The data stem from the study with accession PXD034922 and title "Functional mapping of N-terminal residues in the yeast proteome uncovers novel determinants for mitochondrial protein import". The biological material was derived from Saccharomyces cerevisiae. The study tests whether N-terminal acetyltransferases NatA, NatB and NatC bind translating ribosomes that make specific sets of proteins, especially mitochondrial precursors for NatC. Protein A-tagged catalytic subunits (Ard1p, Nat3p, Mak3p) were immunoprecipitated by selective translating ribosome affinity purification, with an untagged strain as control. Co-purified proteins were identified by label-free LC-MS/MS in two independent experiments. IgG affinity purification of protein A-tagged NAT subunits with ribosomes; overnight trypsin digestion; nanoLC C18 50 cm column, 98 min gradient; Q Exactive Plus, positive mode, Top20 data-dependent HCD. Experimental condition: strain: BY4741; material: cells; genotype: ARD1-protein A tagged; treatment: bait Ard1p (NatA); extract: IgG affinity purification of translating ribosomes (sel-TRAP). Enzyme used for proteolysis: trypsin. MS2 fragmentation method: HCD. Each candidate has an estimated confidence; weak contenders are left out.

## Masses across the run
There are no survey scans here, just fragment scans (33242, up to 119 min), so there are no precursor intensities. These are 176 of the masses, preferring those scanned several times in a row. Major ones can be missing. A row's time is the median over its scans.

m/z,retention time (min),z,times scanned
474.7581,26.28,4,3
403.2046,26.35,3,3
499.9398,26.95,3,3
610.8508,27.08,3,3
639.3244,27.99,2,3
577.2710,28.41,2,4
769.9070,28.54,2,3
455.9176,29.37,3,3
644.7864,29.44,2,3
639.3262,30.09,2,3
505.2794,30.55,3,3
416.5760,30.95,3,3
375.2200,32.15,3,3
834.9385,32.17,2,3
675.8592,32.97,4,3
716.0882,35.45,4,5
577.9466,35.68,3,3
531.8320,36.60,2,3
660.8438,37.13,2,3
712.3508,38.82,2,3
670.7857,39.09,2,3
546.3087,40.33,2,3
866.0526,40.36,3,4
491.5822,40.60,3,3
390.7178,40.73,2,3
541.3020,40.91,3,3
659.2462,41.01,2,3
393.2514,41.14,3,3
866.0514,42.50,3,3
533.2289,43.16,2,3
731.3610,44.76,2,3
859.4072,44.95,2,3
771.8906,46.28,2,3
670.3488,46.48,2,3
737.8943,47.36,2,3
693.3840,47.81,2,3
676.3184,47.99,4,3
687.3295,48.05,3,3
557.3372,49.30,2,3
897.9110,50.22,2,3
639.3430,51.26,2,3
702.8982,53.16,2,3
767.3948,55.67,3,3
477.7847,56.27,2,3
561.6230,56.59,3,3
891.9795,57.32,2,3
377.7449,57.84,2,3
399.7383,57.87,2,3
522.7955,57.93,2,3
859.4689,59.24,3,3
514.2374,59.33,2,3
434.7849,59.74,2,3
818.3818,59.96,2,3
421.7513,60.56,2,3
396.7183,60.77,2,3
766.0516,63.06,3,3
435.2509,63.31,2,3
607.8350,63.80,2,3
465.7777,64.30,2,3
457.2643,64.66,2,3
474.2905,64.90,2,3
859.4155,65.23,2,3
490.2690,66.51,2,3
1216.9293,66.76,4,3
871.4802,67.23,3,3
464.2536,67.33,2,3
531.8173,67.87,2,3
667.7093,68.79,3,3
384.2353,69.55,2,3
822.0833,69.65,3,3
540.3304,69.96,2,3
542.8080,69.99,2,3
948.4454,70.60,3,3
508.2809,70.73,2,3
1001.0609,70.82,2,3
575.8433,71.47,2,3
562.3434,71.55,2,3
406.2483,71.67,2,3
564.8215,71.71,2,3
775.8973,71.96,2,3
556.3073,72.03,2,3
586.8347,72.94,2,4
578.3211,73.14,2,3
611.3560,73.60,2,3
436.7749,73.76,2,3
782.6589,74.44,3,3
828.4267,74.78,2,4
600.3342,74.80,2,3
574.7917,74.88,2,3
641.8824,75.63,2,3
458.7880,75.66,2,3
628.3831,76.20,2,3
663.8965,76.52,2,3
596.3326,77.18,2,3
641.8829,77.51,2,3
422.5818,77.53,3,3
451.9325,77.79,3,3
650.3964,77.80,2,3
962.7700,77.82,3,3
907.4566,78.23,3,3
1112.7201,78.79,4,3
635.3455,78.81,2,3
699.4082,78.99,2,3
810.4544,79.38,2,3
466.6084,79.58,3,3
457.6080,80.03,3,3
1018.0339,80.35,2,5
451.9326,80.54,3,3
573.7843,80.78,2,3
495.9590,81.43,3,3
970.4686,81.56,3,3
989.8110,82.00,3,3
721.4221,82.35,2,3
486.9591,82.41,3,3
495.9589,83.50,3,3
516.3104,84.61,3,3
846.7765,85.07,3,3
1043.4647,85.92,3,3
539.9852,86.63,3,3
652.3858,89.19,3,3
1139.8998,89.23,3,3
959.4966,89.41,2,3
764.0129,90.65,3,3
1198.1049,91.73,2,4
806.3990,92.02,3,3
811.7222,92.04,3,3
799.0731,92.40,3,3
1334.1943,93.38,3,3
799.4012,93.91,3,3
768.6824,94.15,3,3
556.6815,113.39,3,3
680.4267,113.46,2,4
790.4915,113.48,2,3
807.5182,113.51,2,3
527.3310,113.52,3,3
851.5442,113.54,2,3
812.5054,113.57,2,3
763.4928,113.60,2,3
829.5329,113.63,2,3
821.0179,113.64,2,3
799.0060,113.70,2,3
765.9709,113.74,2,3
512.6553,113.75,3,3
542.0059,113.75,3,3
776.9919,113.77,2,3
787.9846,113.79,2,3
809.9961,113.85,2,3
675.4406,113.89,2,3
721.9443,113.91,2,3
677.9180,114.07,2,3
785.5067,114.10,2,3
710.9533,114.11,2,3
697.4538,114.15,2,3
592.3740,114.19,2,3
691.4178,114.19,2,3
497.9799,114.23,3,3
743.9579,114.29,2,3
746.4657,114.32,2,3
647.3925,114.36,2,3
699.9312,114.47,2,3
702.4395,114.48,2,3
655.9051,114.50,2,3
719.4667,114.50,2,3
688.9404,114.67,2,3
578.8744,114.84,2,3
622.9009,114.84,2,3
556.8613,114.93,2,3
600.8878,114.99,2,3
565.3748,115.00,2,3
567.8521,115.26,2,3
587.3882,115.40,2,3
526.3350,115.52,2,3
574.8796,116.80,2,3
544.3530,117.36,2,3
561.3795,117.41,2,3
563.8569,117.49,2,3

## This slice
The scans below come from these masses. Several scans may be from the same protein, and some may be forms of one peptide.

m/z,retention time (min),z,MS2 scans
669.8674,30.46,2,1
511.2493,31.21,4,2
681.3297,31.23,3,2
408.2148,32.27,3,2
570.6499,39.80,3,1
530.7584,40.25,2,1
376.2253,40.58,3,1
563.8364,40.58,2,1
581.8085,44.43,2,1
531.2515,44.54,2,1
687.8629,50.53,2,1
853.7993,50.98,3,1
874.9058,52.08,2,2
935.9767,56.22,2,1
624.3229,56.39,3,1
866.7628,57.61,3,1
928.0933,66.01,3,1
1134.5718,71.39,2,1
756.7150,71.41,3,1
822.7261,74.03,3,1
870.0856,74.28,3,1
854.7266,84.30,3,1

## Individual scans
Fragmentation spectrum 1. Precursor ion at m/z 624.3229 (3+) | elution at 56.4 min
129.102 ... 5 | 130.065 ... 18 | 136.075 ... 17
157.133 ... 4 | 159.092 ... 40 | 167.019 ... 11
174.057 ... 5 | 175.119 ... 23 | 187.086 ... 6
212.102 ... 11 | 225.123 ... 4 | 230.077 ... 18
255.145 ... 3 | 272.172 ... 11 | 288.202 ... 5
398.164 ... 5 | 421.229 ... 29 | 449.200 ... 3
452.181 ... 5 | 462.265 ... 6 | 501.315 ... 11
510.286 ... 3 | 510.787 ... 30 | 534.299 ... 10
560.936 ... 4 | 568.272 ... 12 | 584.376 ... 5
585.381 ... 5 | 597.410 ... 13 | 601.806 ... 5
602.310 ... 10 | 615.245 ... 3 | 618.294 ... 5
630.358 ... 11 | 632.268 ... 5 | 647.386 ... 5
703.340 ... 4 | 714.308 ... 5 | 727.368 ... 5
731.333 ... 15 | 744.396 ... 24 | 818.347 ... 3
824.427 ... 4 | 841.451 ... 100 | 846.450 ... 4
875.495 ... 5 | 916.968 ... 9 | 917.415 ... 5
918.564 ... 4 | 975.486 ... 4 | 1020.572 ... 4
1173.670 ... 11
Assignment: VPDANAYWLPNENVIR - 99%
Protein: Dihydrolipoyllysine-residue acetyltransferase component of pyruvate dehydrogenase complex, mitochondrial (LAT1, P12695)
Labelled peaks: y7 841.451, immonium W 159.092, y7 2+ 421.229, y6 744.396, y1 175.119, immonium Y 136.075, b7 731.333, b6 568.272, y4 501.315, internal-PN 212.102, y5 630.358, b8 917.415, internal-PDANAY 632.268, y2 288.202, y6-NH3 727.368, b7-NH3 714.308, internal-PDAN 398.164, y7-NH3 824.427, a7 703.340

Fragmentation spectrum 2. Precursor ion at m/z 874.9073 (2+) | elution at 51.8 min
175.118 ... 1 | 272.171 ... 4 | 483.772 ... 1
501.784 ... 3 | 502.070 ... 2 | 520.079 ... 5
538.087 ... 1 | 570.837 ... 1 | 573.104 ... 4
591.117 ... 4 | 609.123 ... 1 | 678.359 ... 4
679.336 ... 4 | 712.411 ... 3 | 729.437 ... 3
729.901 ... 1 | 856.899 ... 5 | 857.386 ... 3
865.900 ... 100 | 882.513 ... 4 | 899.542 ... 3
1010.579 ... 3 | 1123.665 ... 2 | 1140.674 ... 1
Assignment: unassigned

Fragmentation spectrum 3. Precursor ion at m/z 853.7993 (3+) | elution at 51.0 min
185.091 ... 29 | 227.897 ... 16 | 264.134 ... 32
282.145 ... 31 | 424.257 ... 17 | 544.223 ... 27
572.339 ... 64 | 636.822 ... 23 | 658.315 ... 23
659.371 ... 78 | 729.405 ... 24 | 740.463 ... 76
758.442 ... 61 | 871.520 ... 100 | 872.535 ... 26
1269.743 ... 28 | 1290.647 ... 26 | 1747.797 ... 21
Assignment: (ac)-STETTKPSITTTPTTVLVSPNTLK - 60%
Protein: PAB1-binding protein 2 (PBP2, P38151), if the peptide is right
Labelled peaks: y8 871.520, y6 659.371, y5 572.339, y7 758.442, internal-PS 185.091, y12 1269.743, b5-H2O 544.223, b12 1290.647, b12-H2O 2+ 636.822

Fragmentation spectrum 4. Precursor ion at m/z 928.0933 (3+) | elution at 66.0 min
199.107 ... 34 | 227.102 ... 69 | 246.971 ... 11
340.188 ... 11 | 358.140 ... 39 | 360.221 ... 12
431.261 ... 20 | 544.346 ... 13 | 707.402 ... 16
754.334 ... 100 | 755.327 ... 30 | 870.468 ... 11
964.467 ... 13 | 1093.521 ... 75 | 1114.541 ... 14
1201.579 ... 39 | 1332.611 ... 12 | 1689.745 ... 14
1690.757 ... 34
Assignment: LPAGEDGNPLEPEMMSDEYYIAAAAK - 90%
Protein: Eukaryotic initiation factor 4F subunit p130 (TIF4632, P39936)
Labelled peaks: b8 754.334, b11 1093.521, internal-EP 227.102, internal-PEM 358.140, y11 1201.579, internal-EP-CO 199.107, y5 431.261, y7 707.402, y10 1114.541, y15 1689.745, b10 964.467, y6 544.346, y12 1332.611, y4 360.221, y8 870.468, internal-PLE 340.188

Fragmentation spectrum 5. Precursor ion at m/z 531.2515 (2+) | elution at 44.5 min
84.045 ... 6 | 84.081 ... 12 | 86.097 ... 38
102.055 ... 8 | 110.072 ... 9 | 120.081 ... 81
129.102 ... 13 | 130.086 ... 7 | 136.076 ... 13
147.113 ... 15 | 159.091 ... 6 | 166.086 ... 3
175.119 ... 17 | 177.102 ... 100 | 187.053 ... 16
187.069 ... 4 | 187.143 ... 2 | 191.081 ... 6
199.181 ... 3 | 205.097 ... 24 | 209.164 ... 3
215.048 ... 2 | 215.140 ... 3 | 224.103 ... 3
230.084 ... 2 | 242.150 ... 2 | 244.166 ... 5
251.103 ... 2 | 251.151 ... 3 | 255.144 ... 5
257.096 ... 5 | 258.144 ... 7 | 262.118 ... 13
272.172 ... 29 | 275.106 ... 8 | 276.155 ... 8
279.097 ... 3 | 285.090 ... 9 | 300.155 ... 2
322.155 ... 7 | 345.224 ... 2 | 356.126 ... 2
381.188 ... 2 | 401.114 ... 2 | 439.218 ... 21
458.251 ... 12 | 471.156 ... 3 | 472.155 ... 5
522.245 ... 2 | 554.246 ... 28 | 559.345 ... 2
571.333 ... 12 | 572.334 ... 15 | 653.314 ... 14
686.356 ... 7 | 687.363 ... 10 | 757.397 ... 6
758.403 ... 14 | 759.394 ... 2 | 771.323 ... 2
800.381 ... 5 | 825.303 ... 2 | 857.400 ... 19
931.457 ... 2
Assignment: GFGFVN(deam)YEK - 99%
Protein: Polyadenylate-binding protein, cytoplasmic and nuclear (PAB1, P04147)
Labelled peaks: a2 177.102, immonium F 120.081, y4 554.246, b2 205.097, y3 439.218, y7 857.400, y1 147.113, y5 653.314, y1-H2O 129.102, immonium Y 136.076, b3 262.118, immonium K-NH3 84.081, immonium E 102.055, y2 276.155, y2-H2O 258.144, y1-NH3 130.086, immonium E-H2O 84.045, y6 800.381, internal-N(deam)Y 279.097, precursor-H2O 2+ 522.245, internal-N(deam)Y-CO 251.103

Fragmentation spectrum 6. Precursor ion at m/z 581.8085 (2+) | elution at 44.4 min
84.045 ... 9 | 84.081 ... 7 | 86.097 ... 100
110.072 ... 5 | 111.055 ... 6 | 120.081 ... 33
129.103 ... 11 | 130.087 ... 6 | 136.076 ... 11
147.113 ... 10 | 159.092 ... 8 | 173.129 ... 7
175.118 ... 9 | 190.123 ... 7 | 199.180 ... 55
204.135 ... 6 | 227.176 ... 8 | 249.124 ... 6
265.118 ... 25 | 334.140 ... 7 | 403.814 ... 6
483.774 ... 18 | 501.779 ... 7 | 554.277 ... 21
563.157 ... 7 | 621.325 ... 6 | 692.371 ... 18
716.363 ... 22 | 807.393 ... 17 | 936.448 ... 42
Assignment: LLEDAGFIER - 90%
Protein: SEC14 cytosolic factor (SEC14, P24280)
Labelled peaks: immonium L/I 86.097, a2 199.180, y8 936.448, immonium F 120.081, y6 692.371, y7 807.393, immonium E-H2O 84.045, y1 175.118, b2 227.176, y5 621.325

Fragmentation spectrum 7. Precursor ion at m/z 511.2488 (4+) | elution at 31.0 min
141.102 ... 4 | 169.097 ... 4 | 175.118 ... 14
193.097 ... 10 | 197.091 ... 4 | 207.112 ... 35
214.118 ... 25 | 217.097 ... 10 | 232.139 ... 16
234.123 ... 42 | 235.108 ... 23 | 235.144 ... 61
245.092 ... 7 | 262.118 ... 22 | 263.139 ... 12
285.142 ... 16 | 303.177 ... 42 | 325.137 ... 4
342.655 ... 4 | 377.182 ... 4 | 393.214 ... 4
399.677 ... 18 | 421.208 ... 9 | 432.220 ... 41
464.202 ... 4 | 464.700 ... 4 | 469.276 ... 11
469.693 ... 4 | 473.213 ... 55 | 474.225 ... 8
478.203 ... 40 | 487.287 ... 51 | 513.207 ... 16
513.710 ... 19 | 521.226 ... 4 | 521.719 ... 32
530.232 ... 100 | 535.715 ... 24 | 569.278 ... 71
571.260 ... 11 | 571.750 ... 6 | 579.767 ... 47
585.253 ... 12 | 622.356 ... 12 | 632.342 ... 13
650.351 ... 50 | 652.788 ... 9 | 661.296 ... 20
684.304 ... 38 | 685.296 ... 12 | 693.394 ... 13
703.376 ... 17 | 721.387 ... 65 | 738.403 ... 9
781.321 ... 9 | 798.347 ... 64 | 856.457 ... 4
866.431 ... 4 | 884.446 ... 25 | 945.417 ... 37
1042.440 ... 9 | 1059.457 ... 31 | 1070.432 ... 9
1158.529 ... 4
Assignment: KTSLGYAYVNFNDHEAGR - 99%
Protein: Polyadenylate-binding protein, cytoplasmic and nuclear (PAB1, P04147)
Labelled peaks: y9 2+ 530.232, y5 569.278, b7 721.387, y7 798.347, b5-H2O 2+ 235.144, y8 2+ 473.213, b5 487.287, b6 650.351, y10 2+ 579.767, internal-NF-CO 234.123, y3 303.177, y4 432.220, y6 684.304, y8 945.417, internal-YA-CO 207.112, y9-NH3 2+ 521.719, y9 1059.457, b8 884.446, internal-VN 214.118, internal-YA 235.108, internal-NF 262.118, y11 2+ 661.296, y7 2+ 399.677, b7-H2O 703.376, y5 2+ 285.142, y2 232.139, y1 175.118, a7 693.394, b6-H2O 632.342, internal-YV 263.139, a6 622.356, b5-H2O 469.276, y10-NH3 2+ 571.260, y11-NH3 2+ 652.788, y7-NH3 781.321, y9-NH3 1042.440, internal-SLGY 421.208, a8 856.457, internal-YVN 377.182, y9-H2O 2+ 521.226, y8-NH3 2+ 464.700, y6 2+ 342.655, y8-H2O 2+ 464.202, b8-H2O 866.431, y10 1158.529

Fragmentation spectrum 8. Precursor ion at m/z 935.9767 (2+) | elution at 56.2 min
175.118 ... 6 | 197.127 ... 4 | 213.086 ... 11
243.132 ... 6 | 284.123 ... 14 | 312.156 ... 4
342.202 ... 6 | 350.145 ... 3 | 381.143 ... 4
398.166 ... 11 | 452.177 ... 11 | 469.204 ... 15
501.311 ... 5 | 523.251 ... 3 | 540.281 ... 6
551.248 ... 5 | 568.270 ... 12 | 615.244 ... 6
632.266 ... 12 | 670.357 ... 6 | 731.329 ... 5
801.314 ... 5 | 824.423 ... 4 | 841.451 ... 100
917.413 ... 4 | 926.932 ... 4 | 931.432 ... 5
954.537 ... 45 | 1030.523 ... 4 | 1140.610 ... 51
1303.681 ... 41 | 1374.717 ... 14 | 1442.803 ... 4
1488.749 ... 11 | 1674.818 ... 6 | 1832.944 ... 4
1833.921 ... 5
Same neutral mass as scan 1, at another charge and at about the same time. The peaks in common include scan 1's b6, b7, b8, y1, y4 and y7.
Assignment: VPDANAYWLPNENVIR - 99%
Protein: Dihydrolipoyllysine-residue acetyltransferase component of pyruvate dehydrogenase complex, mitochondrial (LAT1, P12695)
Labelled peaks: y7 841.451, y9 1140.610, y8 954.537, y10 1303.681, internal-PDANA 469.204, y11 1374.717, internal-PDA 284.123, internal-PDANAY 632.266, b6 568.270, internal-PD 213.086, y12 1488.749, internal-PDAN 398.166, y14 1674.818, y1 175.118, y4 501.311, b6-NH3 551.248, b7 731.329, b2 197.127, b3 312.156, b8 917.413, y7-NH3 824.423

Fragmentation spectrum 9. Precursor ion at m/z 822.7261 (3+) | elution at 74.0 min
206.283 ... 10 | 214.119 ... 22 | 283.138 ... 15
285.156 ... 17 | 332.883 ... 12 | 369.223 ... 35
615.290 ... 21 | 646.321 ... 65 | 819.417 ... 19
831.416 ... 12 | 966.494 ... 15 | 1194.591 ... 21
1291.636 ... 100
Assignment: AAAAAAGMPGQFMPPMFYGVMPPR - 90%
Protein: Polyadenylate-binding protein, cytoplasmic and nuclear (PAB1, P04147)
Labelled peaks: y11 1291.636, y11 2+ 646.321, y3 369.223, b3 214.119, b8 615.290, y10 1194.591, y7 819.417, b4 285.156, y8 966.494, internal-PGQ 283.138

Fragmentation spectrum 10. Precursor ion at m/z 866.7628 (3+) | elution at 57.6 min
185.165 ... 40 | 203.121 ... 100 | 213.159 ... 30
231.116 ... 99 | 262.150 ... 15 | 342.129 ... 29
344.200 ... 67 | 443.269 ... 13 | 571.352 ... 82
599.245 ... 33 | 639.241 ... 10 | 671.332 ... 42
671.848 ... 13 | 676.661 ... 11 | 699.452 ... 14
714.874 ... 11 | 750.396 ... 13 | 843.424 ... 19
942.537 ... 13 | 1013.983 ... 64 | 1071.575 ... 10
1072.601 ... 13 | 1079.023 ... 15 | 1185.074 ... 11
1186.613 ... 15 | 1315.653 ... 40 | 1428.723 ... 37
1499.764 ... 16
Assignment: MVLVEPEDWAIEDENEKPLVSR - 99%
Protein: ATP-dependent DNA helicase PIF1 (PIF1, P07271)
Labelled peaks: a2 203.121, b2 231.116, y5 571.352, b3 344.200, y17 2+ 1013.983, internal-VL-CO 185.165, y11 1315.653, y12 1428.723, internal-PEDWA 599.245, internal-VL 213.159, internal-PED 342.129, y14 2+ 843.424, y13 1499.764, y2 262.150, y10 1186.613, y6 699.452, y13 2+ 750.396, y8 942.537, b4 443.269, y12 2+ 714.874, y9 1071.575

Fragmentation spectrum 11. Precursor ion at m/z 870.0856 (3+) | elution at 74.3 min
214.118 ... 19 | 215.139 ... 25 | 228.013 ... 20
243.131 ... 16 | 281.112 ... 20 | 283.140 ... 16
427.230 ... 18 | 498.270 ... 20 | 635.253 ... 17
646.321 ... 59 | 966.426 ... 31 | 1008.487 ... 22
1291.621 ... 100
Compared with scan 9, this peptide measures about 142.08 Da heavier. Recurring here: that scan's b3, y11 and y11 2+. Moved by the same mass: scan 9's b4 to 427.230 (b6 here).
Assignment: AAAAAAAAGMPGQFMPPMFYGVMPPR - 60%
Protein: Polyadenylate-binding protein, cytoplasmic and nuclear (PAB1, P04147), if the peptide is right
Labelled peaks: y11 1291.621, y11 2+ 646.321, b7 498.270, b3 214.118, b6 427.230, internal-PGQ 283.140

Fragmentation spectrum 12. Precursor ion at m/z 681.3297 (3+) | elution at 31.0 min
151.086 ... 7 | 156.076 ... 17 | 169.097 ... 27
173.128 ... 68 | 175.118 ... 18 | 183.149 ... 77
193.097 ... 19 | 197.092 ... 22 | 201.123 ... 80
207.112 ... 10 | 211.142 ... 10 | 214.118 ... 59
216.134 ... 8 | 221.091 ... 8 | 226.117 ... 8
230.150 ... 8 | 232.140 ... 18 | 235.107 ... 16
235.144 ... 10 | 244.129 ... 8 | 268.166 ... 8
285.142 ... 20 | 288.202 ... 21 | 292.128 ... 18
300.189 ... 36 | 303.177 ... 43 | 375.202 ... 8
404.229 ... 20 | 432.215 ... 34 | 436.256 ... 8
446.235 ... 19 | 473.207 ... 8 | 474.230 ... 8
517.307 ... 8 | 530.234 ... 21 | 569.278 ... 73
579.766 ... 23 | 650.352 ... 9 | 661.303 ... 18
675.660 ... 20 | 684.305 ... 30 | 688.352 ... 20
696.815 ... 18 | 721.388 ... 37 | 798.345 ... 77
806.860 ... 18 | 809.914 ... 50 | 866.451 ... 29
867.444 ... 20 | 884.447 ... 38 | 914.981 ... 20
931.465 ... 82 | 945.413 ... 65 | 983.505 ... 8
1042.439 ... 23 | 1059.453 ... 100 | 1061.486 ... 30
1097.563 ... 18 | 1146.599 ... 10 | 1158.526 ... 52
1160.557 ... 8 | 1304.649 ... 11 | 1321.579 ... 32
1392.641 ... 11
Same neutral mass as scan 7, in a different charge state and at about the same time. Shared peaks include that scan's y7, y8, y8 2+, y9, y9 2+, y10, y10 2+ and y11 2+.
Assignment: KTSLGYAYVNFNDHEAGR - 99%
Protein: Polyadenylate-binding protein, cytoplasmic and nuclear (PAB1, P04147)
Labelled peaks: y9 1059.453, internal-SL 201.123, y7 798.345, y5 569.278, internal-SL-CO 173.128, y8 945.413, internal-VN 214.118, y10 1158.526, y3 303.177, b8 884.447, b7 721.388, y4 432.215, y11 1321.579, y6 684.305, b8-H2O 866.451, y10 2+ 579.766, y9-NH3 1042.439, y9 2+ 530.234, precursor-NH3 3+ 675.660, y5 2+ 285.142, internal-GY-CO 193.097, y2 232.140, internal-GYA 292.128, y12 2+ 696.815, y1 175.118, y11 2+ 661.303, b10 1097.563, y14 2+ 806.860, internal-YA 235.107, y12 1392.641, internal-YA-CO 207.112, b5-H2O 2+ 235.144, b6 650.352, y8 2+ 473.207, b9 983.505, internal-GY 221.091, b2 230.150

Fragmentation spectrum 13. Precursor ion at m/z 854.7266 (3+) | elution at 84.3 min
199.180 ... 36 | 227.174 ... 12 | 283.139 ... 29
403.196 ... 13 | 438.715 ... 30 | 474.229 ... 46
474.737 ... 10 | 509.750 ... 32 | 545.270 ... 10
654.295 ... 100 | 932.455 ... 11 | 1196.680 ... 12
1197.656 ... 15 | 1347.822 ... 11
Assignment: YQQATAAAAAAAAGMPGQFMPPMFY - 60%
Protein: Polyadenylate-binding protein, cytoplasmic and nuclear (PAB1, P04147), if the peptide is right
Labelled peaks: y5 654.295, internal-PGQ 283.139

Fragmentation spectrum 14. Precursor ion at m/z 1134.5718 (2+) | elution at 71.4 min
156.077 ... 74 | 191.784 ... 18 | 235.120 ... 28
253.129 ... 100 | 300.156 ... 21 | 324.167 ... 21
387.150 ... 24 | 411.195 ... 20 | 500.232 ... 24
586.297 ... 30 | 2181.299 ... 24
Assignment: EAIDALNGMLLNGQEIYVAPH - 90%
Protein: Polyadenylate-binding protein, cytoplasmic and nuclear (PAB1, P04147)
Labelled peaks: y2 253.129, y1 156.077, y5 586.297, y2-H2O 235.120, b5 500.232, y3 324.167, internal-AID 300.156, b4-H2O 411.195

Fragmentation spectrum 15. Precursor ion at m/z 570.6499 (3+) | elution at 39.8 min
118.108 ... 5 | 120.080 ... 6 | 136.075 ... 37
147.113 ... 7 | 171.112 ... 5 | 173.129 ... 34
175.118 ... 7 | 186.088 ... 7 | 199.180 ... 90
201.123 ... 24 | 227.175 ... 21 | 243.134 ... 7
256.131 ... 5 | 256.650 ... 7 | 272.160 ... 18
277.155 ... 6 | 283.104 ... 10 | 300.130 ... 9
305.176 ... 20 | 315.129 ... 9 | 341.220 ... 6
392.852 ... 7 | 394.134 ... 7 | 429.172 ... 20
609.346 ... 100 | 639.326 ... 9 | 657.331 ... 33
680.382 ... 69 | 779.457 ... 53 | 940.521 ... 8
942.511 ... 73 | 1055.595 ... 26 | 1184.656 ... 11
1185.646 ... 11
Assignment: LLNGQEIYVAPHLSR - 99%
Protein: Polyadenylate-binding protein, cytoplasmic and nuclear (PAB1, P04147)
Labelled peaks: y5 609.346, a2 199.180, y8 942.511, y6 680.382, y7 779.457, immonium Y 136.075, internal-LS-CO 173.129, y9 1055.595, internal-LS 201.123, b2 227.175, y5 2+ 305.176, internal-NGQE 429.172, y10 1184.656, internal-GQE 315.129, internal-NGQ 300.130, internal-GQ 186.088, y4 2+ 256.650, internal-EI 243.134, y1 175.118, b3 341.220, internal-IY 277.155, internal-VA 171.112

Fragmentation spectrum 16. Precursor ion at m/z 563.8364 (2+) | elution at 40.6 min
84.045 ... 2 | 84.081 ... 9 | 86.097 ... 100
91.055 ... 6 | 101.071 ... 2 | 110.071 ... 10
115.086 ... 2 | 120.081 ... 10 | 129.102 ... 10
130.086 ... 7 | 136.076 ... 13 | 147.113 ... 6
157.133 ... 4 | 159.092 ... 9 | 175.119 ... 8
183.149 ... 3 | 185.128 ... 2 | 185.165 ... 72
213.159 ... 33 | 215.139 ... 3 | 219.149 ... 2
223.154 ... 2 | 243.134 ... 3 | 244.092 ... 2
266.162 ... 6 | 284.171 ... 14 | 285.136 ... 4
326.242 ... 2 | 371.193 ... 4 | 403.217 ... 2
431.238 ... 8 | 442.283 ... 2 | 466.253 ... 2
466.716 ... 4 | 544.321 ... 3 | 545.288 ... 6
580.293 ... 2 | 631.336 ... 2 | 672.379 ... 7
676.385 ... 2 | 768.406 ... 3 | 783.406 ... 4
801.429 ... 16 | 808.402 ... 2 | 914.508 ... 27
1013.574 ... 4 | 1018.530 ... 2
Assignment: IVIEQIFHK - 99%
Protein: Eukaryotic initiation factor 4F subunit p130 (TIF4632, P39936)
Labelled peaks: immonium L/I 86.097, a2 185.165, b2 213.159, y7 914.508, y6 801.429, y2 284.171, immonium H 110.071, y1-H2O 129.102, immonium F 120.081, immonium K-NH3 84.081, y3 431.238, y1-NH3 130.086, y5 672.379, y1 147.113, y2-H2O 266.162, internal-FH 285.136, y8 1013.574, y6-H2O 783.406, internal-IEQ 371.193, internal-IE 243.134, internal-IE-CO 215.139, y4 544.321, immonium E-H2O 84.045, immonium Q 101.071, b3 326.242

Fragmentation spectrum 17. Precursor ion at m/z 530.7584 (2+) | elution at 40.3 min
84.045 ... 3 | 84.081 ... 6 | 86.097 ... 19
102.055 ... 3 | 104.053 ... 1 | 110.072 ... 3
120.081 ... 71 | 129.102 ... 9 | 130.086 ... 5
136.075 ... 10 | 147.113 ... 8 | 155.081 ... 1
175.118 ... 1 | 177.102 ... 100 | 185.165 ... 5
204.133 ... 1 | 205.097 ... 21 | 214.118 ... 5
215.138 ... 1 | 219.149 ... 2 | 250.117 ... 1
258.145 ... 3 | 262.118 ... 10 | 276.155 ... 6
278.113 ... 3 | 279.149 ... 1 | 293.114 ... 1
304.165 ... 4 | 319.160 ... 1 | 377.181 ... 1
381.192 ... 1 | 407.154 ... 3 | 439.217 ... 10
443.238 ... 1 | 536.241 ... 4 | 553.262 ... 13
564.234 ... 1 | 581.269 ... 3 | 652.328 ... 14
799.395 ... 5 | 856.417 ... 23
Relative to scan 5, this peptide measures about 0.99 Da lighter. The peaks in common include that scan's b2, b3, y1, y2 and y3. Shifted by that mass: scan 5's y4 to 553.262, y5 to 652.328, y6 to 799.395, y7 to 856.417.
Assignment: GFGFVNYEK - 99%
Protein: Polyadenylate-binding protein, cytoplasmic and nuclear (PAB1, P04147)
Labelled peaks: a2 177.102, immonium F 120.081, y7 856.417, b2 205.097, y5 652.328, y4 553.262, immonium Y 136.075, y3 439.217, b3 262.118, y1-H2O 129.102, y1 147.113, immonium K-NH3 84.081, y2 276.155, y6 799.395, internal-VN 214.118, y1-NH3 130.086, internal-GFV 304.165, internal-NYE 407.154, y2-H2O 258.145, internal-NY 278.113, immonium E-H2O 84.045, immonium E 102.055, internal-YE 293.114, internal-VNY 377.181, internal-NY-CO 250.117

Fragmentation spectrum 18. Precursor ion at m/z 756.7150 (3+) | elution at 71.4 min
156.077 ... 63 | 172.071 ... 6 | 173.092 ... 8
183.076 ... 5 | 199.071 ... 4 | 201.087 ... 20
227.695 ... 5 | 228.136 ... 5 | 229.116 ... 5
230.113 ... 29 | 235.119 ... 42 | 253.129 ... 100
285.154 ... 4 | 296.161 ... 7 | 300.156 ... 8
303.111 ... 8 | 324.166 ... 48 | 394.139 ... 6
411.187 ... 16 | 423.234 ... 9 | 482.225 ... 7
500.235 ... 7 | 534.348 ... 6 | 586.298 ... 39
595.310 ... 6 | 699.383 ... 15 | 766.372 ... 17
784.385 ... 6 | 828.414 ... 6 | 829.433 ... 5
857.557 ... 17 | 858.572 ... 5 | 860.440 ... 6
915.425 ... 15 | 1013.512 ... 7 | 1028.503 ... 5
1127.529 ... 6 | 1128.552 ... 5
Same neutral mass as scan 14, at another charge and at about the same time. Recurring here: that scan's b5, y1, y2, y3 and y5.
Assignment: EAIDALNGMLLNGQEIYVAPH - 99%
Protein: Polyadenylate-binding protein, cytoplasmic and nuclear (PAB1, P04147)
Labelled peaks: y2 253.129, y1 156.077, y3 324.166, y2-H2O 235.119, y5 586.298, b2 201.087, b8-H2O 766.372, b4-H2O 411.187, y6 699.383, b9 915.425, y4 423.234, internal-NGM 303.111, a2 173.092, internal-AID 300.156, y9 1013.512, b3-H2O 296.161, b5 500.235, b5-H2O 482.225, b6-H2O 595.310, b8 784.385, y7 828.414, internal-NG 172.071, internal-ID 229.116, b2-H2O 183.076, b10 1028.503, internal-LN 228.136, internal-LNG 285.154

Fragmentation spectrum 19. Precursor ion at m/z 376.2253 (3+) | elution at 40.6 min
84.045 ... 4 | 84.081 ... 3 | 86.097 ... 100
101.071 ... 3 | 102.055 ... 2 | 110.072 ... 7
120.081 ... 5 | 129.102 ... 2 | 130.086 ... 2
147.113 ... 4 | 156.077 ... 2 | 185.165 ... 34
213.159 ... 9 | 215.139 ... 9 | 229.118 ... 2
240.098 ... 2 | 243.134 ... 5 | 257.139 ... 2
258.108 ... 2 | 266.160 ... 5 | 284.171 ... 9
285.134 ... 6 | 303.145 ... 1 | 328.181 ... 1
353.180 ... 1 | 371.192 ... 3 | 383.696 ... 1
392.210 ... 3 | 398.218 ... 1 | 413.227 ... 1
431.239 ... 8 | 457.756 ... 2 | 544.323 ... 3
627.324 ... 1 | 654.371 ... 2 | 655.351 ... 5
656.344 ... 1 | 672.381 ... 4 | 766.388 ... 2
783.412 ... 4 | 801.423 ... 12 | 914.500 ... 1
The same neutral mass as scan 16, at another charge and at about the same time. Shared peaks include that scan's b2, y1, y2, y3, y4, y5, y6 and y7.
Assignment: IVIEQIFHK - 99%
Protein: Eukaryotic initiation factor 4F subunit p130 (TIF4632, P39936)
Labelled peaks: immonium L/I 86.097, a2 185.165, y6 801.423, b2 213.159, y2 284.171, internal-IE-CO 215.139, y3 431.239, immonium H 110.072, internal-FH 285.134, immonium F 120.081, internal-IE 243.134, y2-H2O 266.160, y5-NH3 655.351, y5 672.381, y1 147.113, immonium E-H2O 84.045, y6-H2O 783.412, immonium K-NH3 84.081, y4 544.323, internal-IEQ 371.192, y6-H2O 2+ 392.210, immonium Q 101.071, y1-H2O 129.102, y7 2+ 457.756, y1-NH3 130.086, internal-EQ 258.108, internal-FH-CO 257.139, internal-EQ-H2O 240.098, immonium E 102.055, y7 914.500, y5-NH3 2+ 328.181, internal-IFH 398.218, internal-IEQ-H2O 353.180, y3-H2O 413.227

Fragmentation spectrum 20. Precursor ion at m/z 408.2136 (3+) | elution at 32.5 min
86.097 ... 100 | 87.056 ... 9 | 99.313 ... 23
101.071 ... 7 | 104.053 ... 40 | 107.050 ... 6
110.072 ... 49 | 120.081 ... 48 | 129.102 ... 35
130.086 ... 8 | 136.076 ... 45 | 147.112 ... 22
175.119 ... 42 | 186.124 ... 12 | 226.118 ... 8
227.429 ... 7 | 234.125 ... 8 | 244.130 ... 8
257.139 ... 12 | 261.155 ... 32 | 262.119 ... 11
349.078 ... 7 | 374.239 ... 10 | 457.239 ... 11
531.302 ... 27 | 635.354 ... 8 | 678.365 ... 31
Assignment: DKNVMNFINK - 99%
Protein: ATP-dependent DNA helicase PIF1 (PIF1, P07271)
Labelled peaks: immonium L/I 86.097, immonium F 120.081, immonium M 104.053, y1-H2O 129.102, y2 261.155, y1 147.112, internal-NF 262.119, b4 457.239, y3 374.239, immonium N 87.056, b2-H2O 226.118, y5 635.354, y1-NH3 130.086, b2 244.130, internal-NF-CO 234.125

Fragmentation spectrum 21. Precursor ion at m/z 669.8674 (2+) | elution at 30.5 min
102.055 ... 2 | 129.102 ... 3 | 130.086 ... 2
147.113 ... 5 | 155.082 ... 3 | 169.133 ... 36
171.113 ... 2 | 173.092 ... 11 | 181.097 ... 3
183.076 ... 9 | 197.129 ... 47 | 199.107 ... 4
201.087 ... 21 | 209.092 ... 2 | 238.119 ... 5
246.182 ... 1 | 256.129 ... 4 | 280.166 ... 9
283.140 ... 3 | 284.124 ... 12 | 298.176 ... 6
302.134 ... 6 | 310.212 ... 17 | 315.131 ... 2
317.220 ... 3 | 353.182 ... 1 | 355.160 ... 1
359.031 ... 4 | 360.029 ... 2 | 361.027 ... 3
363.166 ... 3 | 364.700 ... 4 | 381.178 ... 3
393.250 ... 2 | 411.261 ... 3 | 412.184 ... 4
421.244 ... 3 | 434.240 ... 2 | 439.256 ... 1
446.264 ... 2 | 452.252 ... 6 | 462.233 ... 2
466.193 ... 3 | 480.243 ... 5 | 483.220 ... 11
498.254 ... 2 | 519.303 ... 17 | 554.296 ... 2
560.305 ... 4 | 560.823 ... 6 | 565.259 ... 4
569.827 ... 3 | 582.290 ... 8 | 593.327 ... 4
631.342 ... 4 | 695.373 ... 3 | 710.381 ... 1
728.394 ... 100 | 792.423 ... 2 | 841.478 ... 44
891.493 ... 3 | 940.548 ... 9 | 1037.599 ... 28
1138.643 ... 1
Assignment: EATPVLPANEAVK - 99%
Protein: Eukaryotic initiation factor 4F subunit p130 (TIF4632, P39936)
Labelled peaks: y7 728.394, internal-PV 197.129, y8 841.478, internal-PV-CO 169.133, y10 1037.599, b2 201.087, internal-PVL 310.212, y10 2+ 519.303, b3-H2O 284.124, internal-PANEA 483.220, a2 173.092, y9 940.548, internal-TPV-H2O 280.166, b2-H2O 183.076, internal-PANEAV 582.290, internal-TPV 298.176, y11-H2O 2+ 560.823, b3 302.134, b5-H2O 480.243, y1 147.113, y5 560.305, internal-PANE 412.184, y7 2+ 364.700, y6 631.342, b6-H2O 593.327, internal-TP 199.107, y11 2+ 569.827, b4-H2O 381.178, internal-TPVL 411.261, y3 317.220, internal-PAN 283.140, y1-H2O 129.102, y8 2+ 421.244, internal-TP-H2O 181.097, a1 102.055, internal-ANE 315.131, internal-AV 171.113, b5 498.254, y4 446.264, y1-NH3 130.086, y2 246.182, y7-H2O 710.381, y11 1138.643

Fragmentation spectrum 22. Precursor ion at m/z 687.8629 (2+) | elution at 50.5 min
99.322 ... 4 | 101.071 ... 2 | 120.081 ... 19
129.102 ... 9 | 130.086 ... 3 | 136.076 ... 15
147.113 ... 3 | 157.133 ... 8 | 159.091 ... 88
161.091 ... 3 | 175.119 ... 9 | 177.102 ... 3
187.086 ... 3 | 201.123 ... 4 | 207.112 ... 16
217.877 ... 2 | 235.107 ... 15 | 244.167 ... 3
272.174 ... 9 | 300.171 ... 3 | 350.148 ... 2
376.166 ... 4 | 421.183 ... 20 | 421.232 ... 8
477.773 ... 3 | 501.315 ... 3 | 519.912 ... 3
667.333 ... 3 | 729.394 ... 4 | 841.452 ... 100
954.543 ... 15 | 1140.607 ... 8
Compared with scan 8, the neutral mass is about 496.23 Da lighter. The peaks in common include scan 8's y1, y4, y7, y8 and y9. Shifted by that mass: that scan's b7 to 235.107 (b2 here), b8 to 421.183 (b3 here).
Assignment: AYWLPNENVIR - 99%
Protein: Dihydrolipoyllysine-residue acetyltransferase component of pyruvate dehydrogenase complex, mitochondrial (LAT1, P12695)
Labelled peaks: y7 841.452, immonium W 159.091, b3 421.183, a2 207.112, y8 954.543, b2 235.107, immonium Y 136.076, y1 175.119, internal-WL-CO 272.174, y9 1140.607, y7 2+ 421.232, internal-WL 300.171, y4 501.315, y8 2+ 477.773, internal-YW 350.148

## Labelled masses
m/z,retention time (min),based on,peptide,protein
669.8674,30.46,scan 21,EATPVLPANEAVK,TIF4632
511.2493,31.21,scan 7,KTSLGYAYVNFNDHEAGR,PAB1
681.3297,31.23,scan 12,KTSLGYAYVNFNDHEAGR,PAB1
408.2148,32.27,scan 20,DKNVMNFINK,PIF1
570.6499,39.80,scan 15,LLNGQEIYVAPHLSR,PAB1
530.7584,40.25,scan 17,GFGFVNYEK,PAB1
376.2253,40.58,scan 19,IVIEQIFHK,TIF4632
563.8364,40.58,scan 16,IVIEQIFHK,TIF4632
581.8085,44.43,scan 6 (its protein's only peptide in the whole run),LLEDAGFIER,SEC14 (rests on one peptide)
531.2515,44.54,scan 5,GFGFVN(deam)YEK,PAB1
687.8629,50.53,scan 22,AYWLPNENVIR,LAT1
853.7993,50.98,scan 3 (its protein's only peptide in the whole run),(ac)-STETTKPSITTTPTTVLVSPNTLK (uncertain),"PBP2, if the peptide is right (rests on one peptide)"
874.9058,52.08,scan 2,unknown,-
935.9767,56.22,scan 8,VPDANAYWLPNENVIR,LAT1
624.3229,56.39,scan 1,VPDANAYWLPNENVIR,LAT1
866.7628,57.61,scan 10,MVLVEPEDWAIEDENEKPLVSR,PIF1
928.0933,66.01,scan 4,LPAGEDGNPLEPEMMSDEYYIAAAAK,TIF4632
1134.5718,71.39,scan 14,EAIDALNGMLLNGQEIYVAPH,PAB1
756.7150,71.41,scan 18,EAIDALNGMLLNGQEIYVAPH,PAB1
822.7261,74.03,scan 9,AAAAAAGMPGQFMPPMFYGVMPPR,PAB1
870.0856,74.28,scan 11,AAAAAAAAGMPGQFMPPMFYGVMPPR (uncertain),"PAB1, if the peptide is right"
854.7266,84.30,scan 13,YQQATAAAAAAAAGMPGQFMPPMFY (uncertain),"PAB1, if the peptide is right"

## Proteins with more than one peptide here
- Scans 1, 8 and 22: 2 peptides of Dihydrolipoyllysine-residue acetyltransferase component of pyruvate dehydrogenase complex, mitochondrial (LAT1, P12695). These scans cover residues 322-337 of its 482 residues.
- Scans 4, 16, 19 and 21: 3 peptides of Eukaryotic initiation factor 4F subunit p130 (TIF4632, P39936). These scans cover residues 194-206, 607-615 and 675-700 of its 914 residues.
- Scans 5, 7, 9, 12, 14, 15, 17 and 18: 5 peptides of Polyadenylate-binding protein, cytoplasmic and nuclear (PAB1, P04147). These scans cover residues 76-93, 181-204, 260-268 and 426-449 of its 577 residues. Scans 11 and 13 may belong here too.
- Scans 10 and 20: 2 peptides of ATP-dependent DNA helicase PIF1 (PIF1, P07271). These scans cover residues 109-118 and 670-691 of its 859 residues.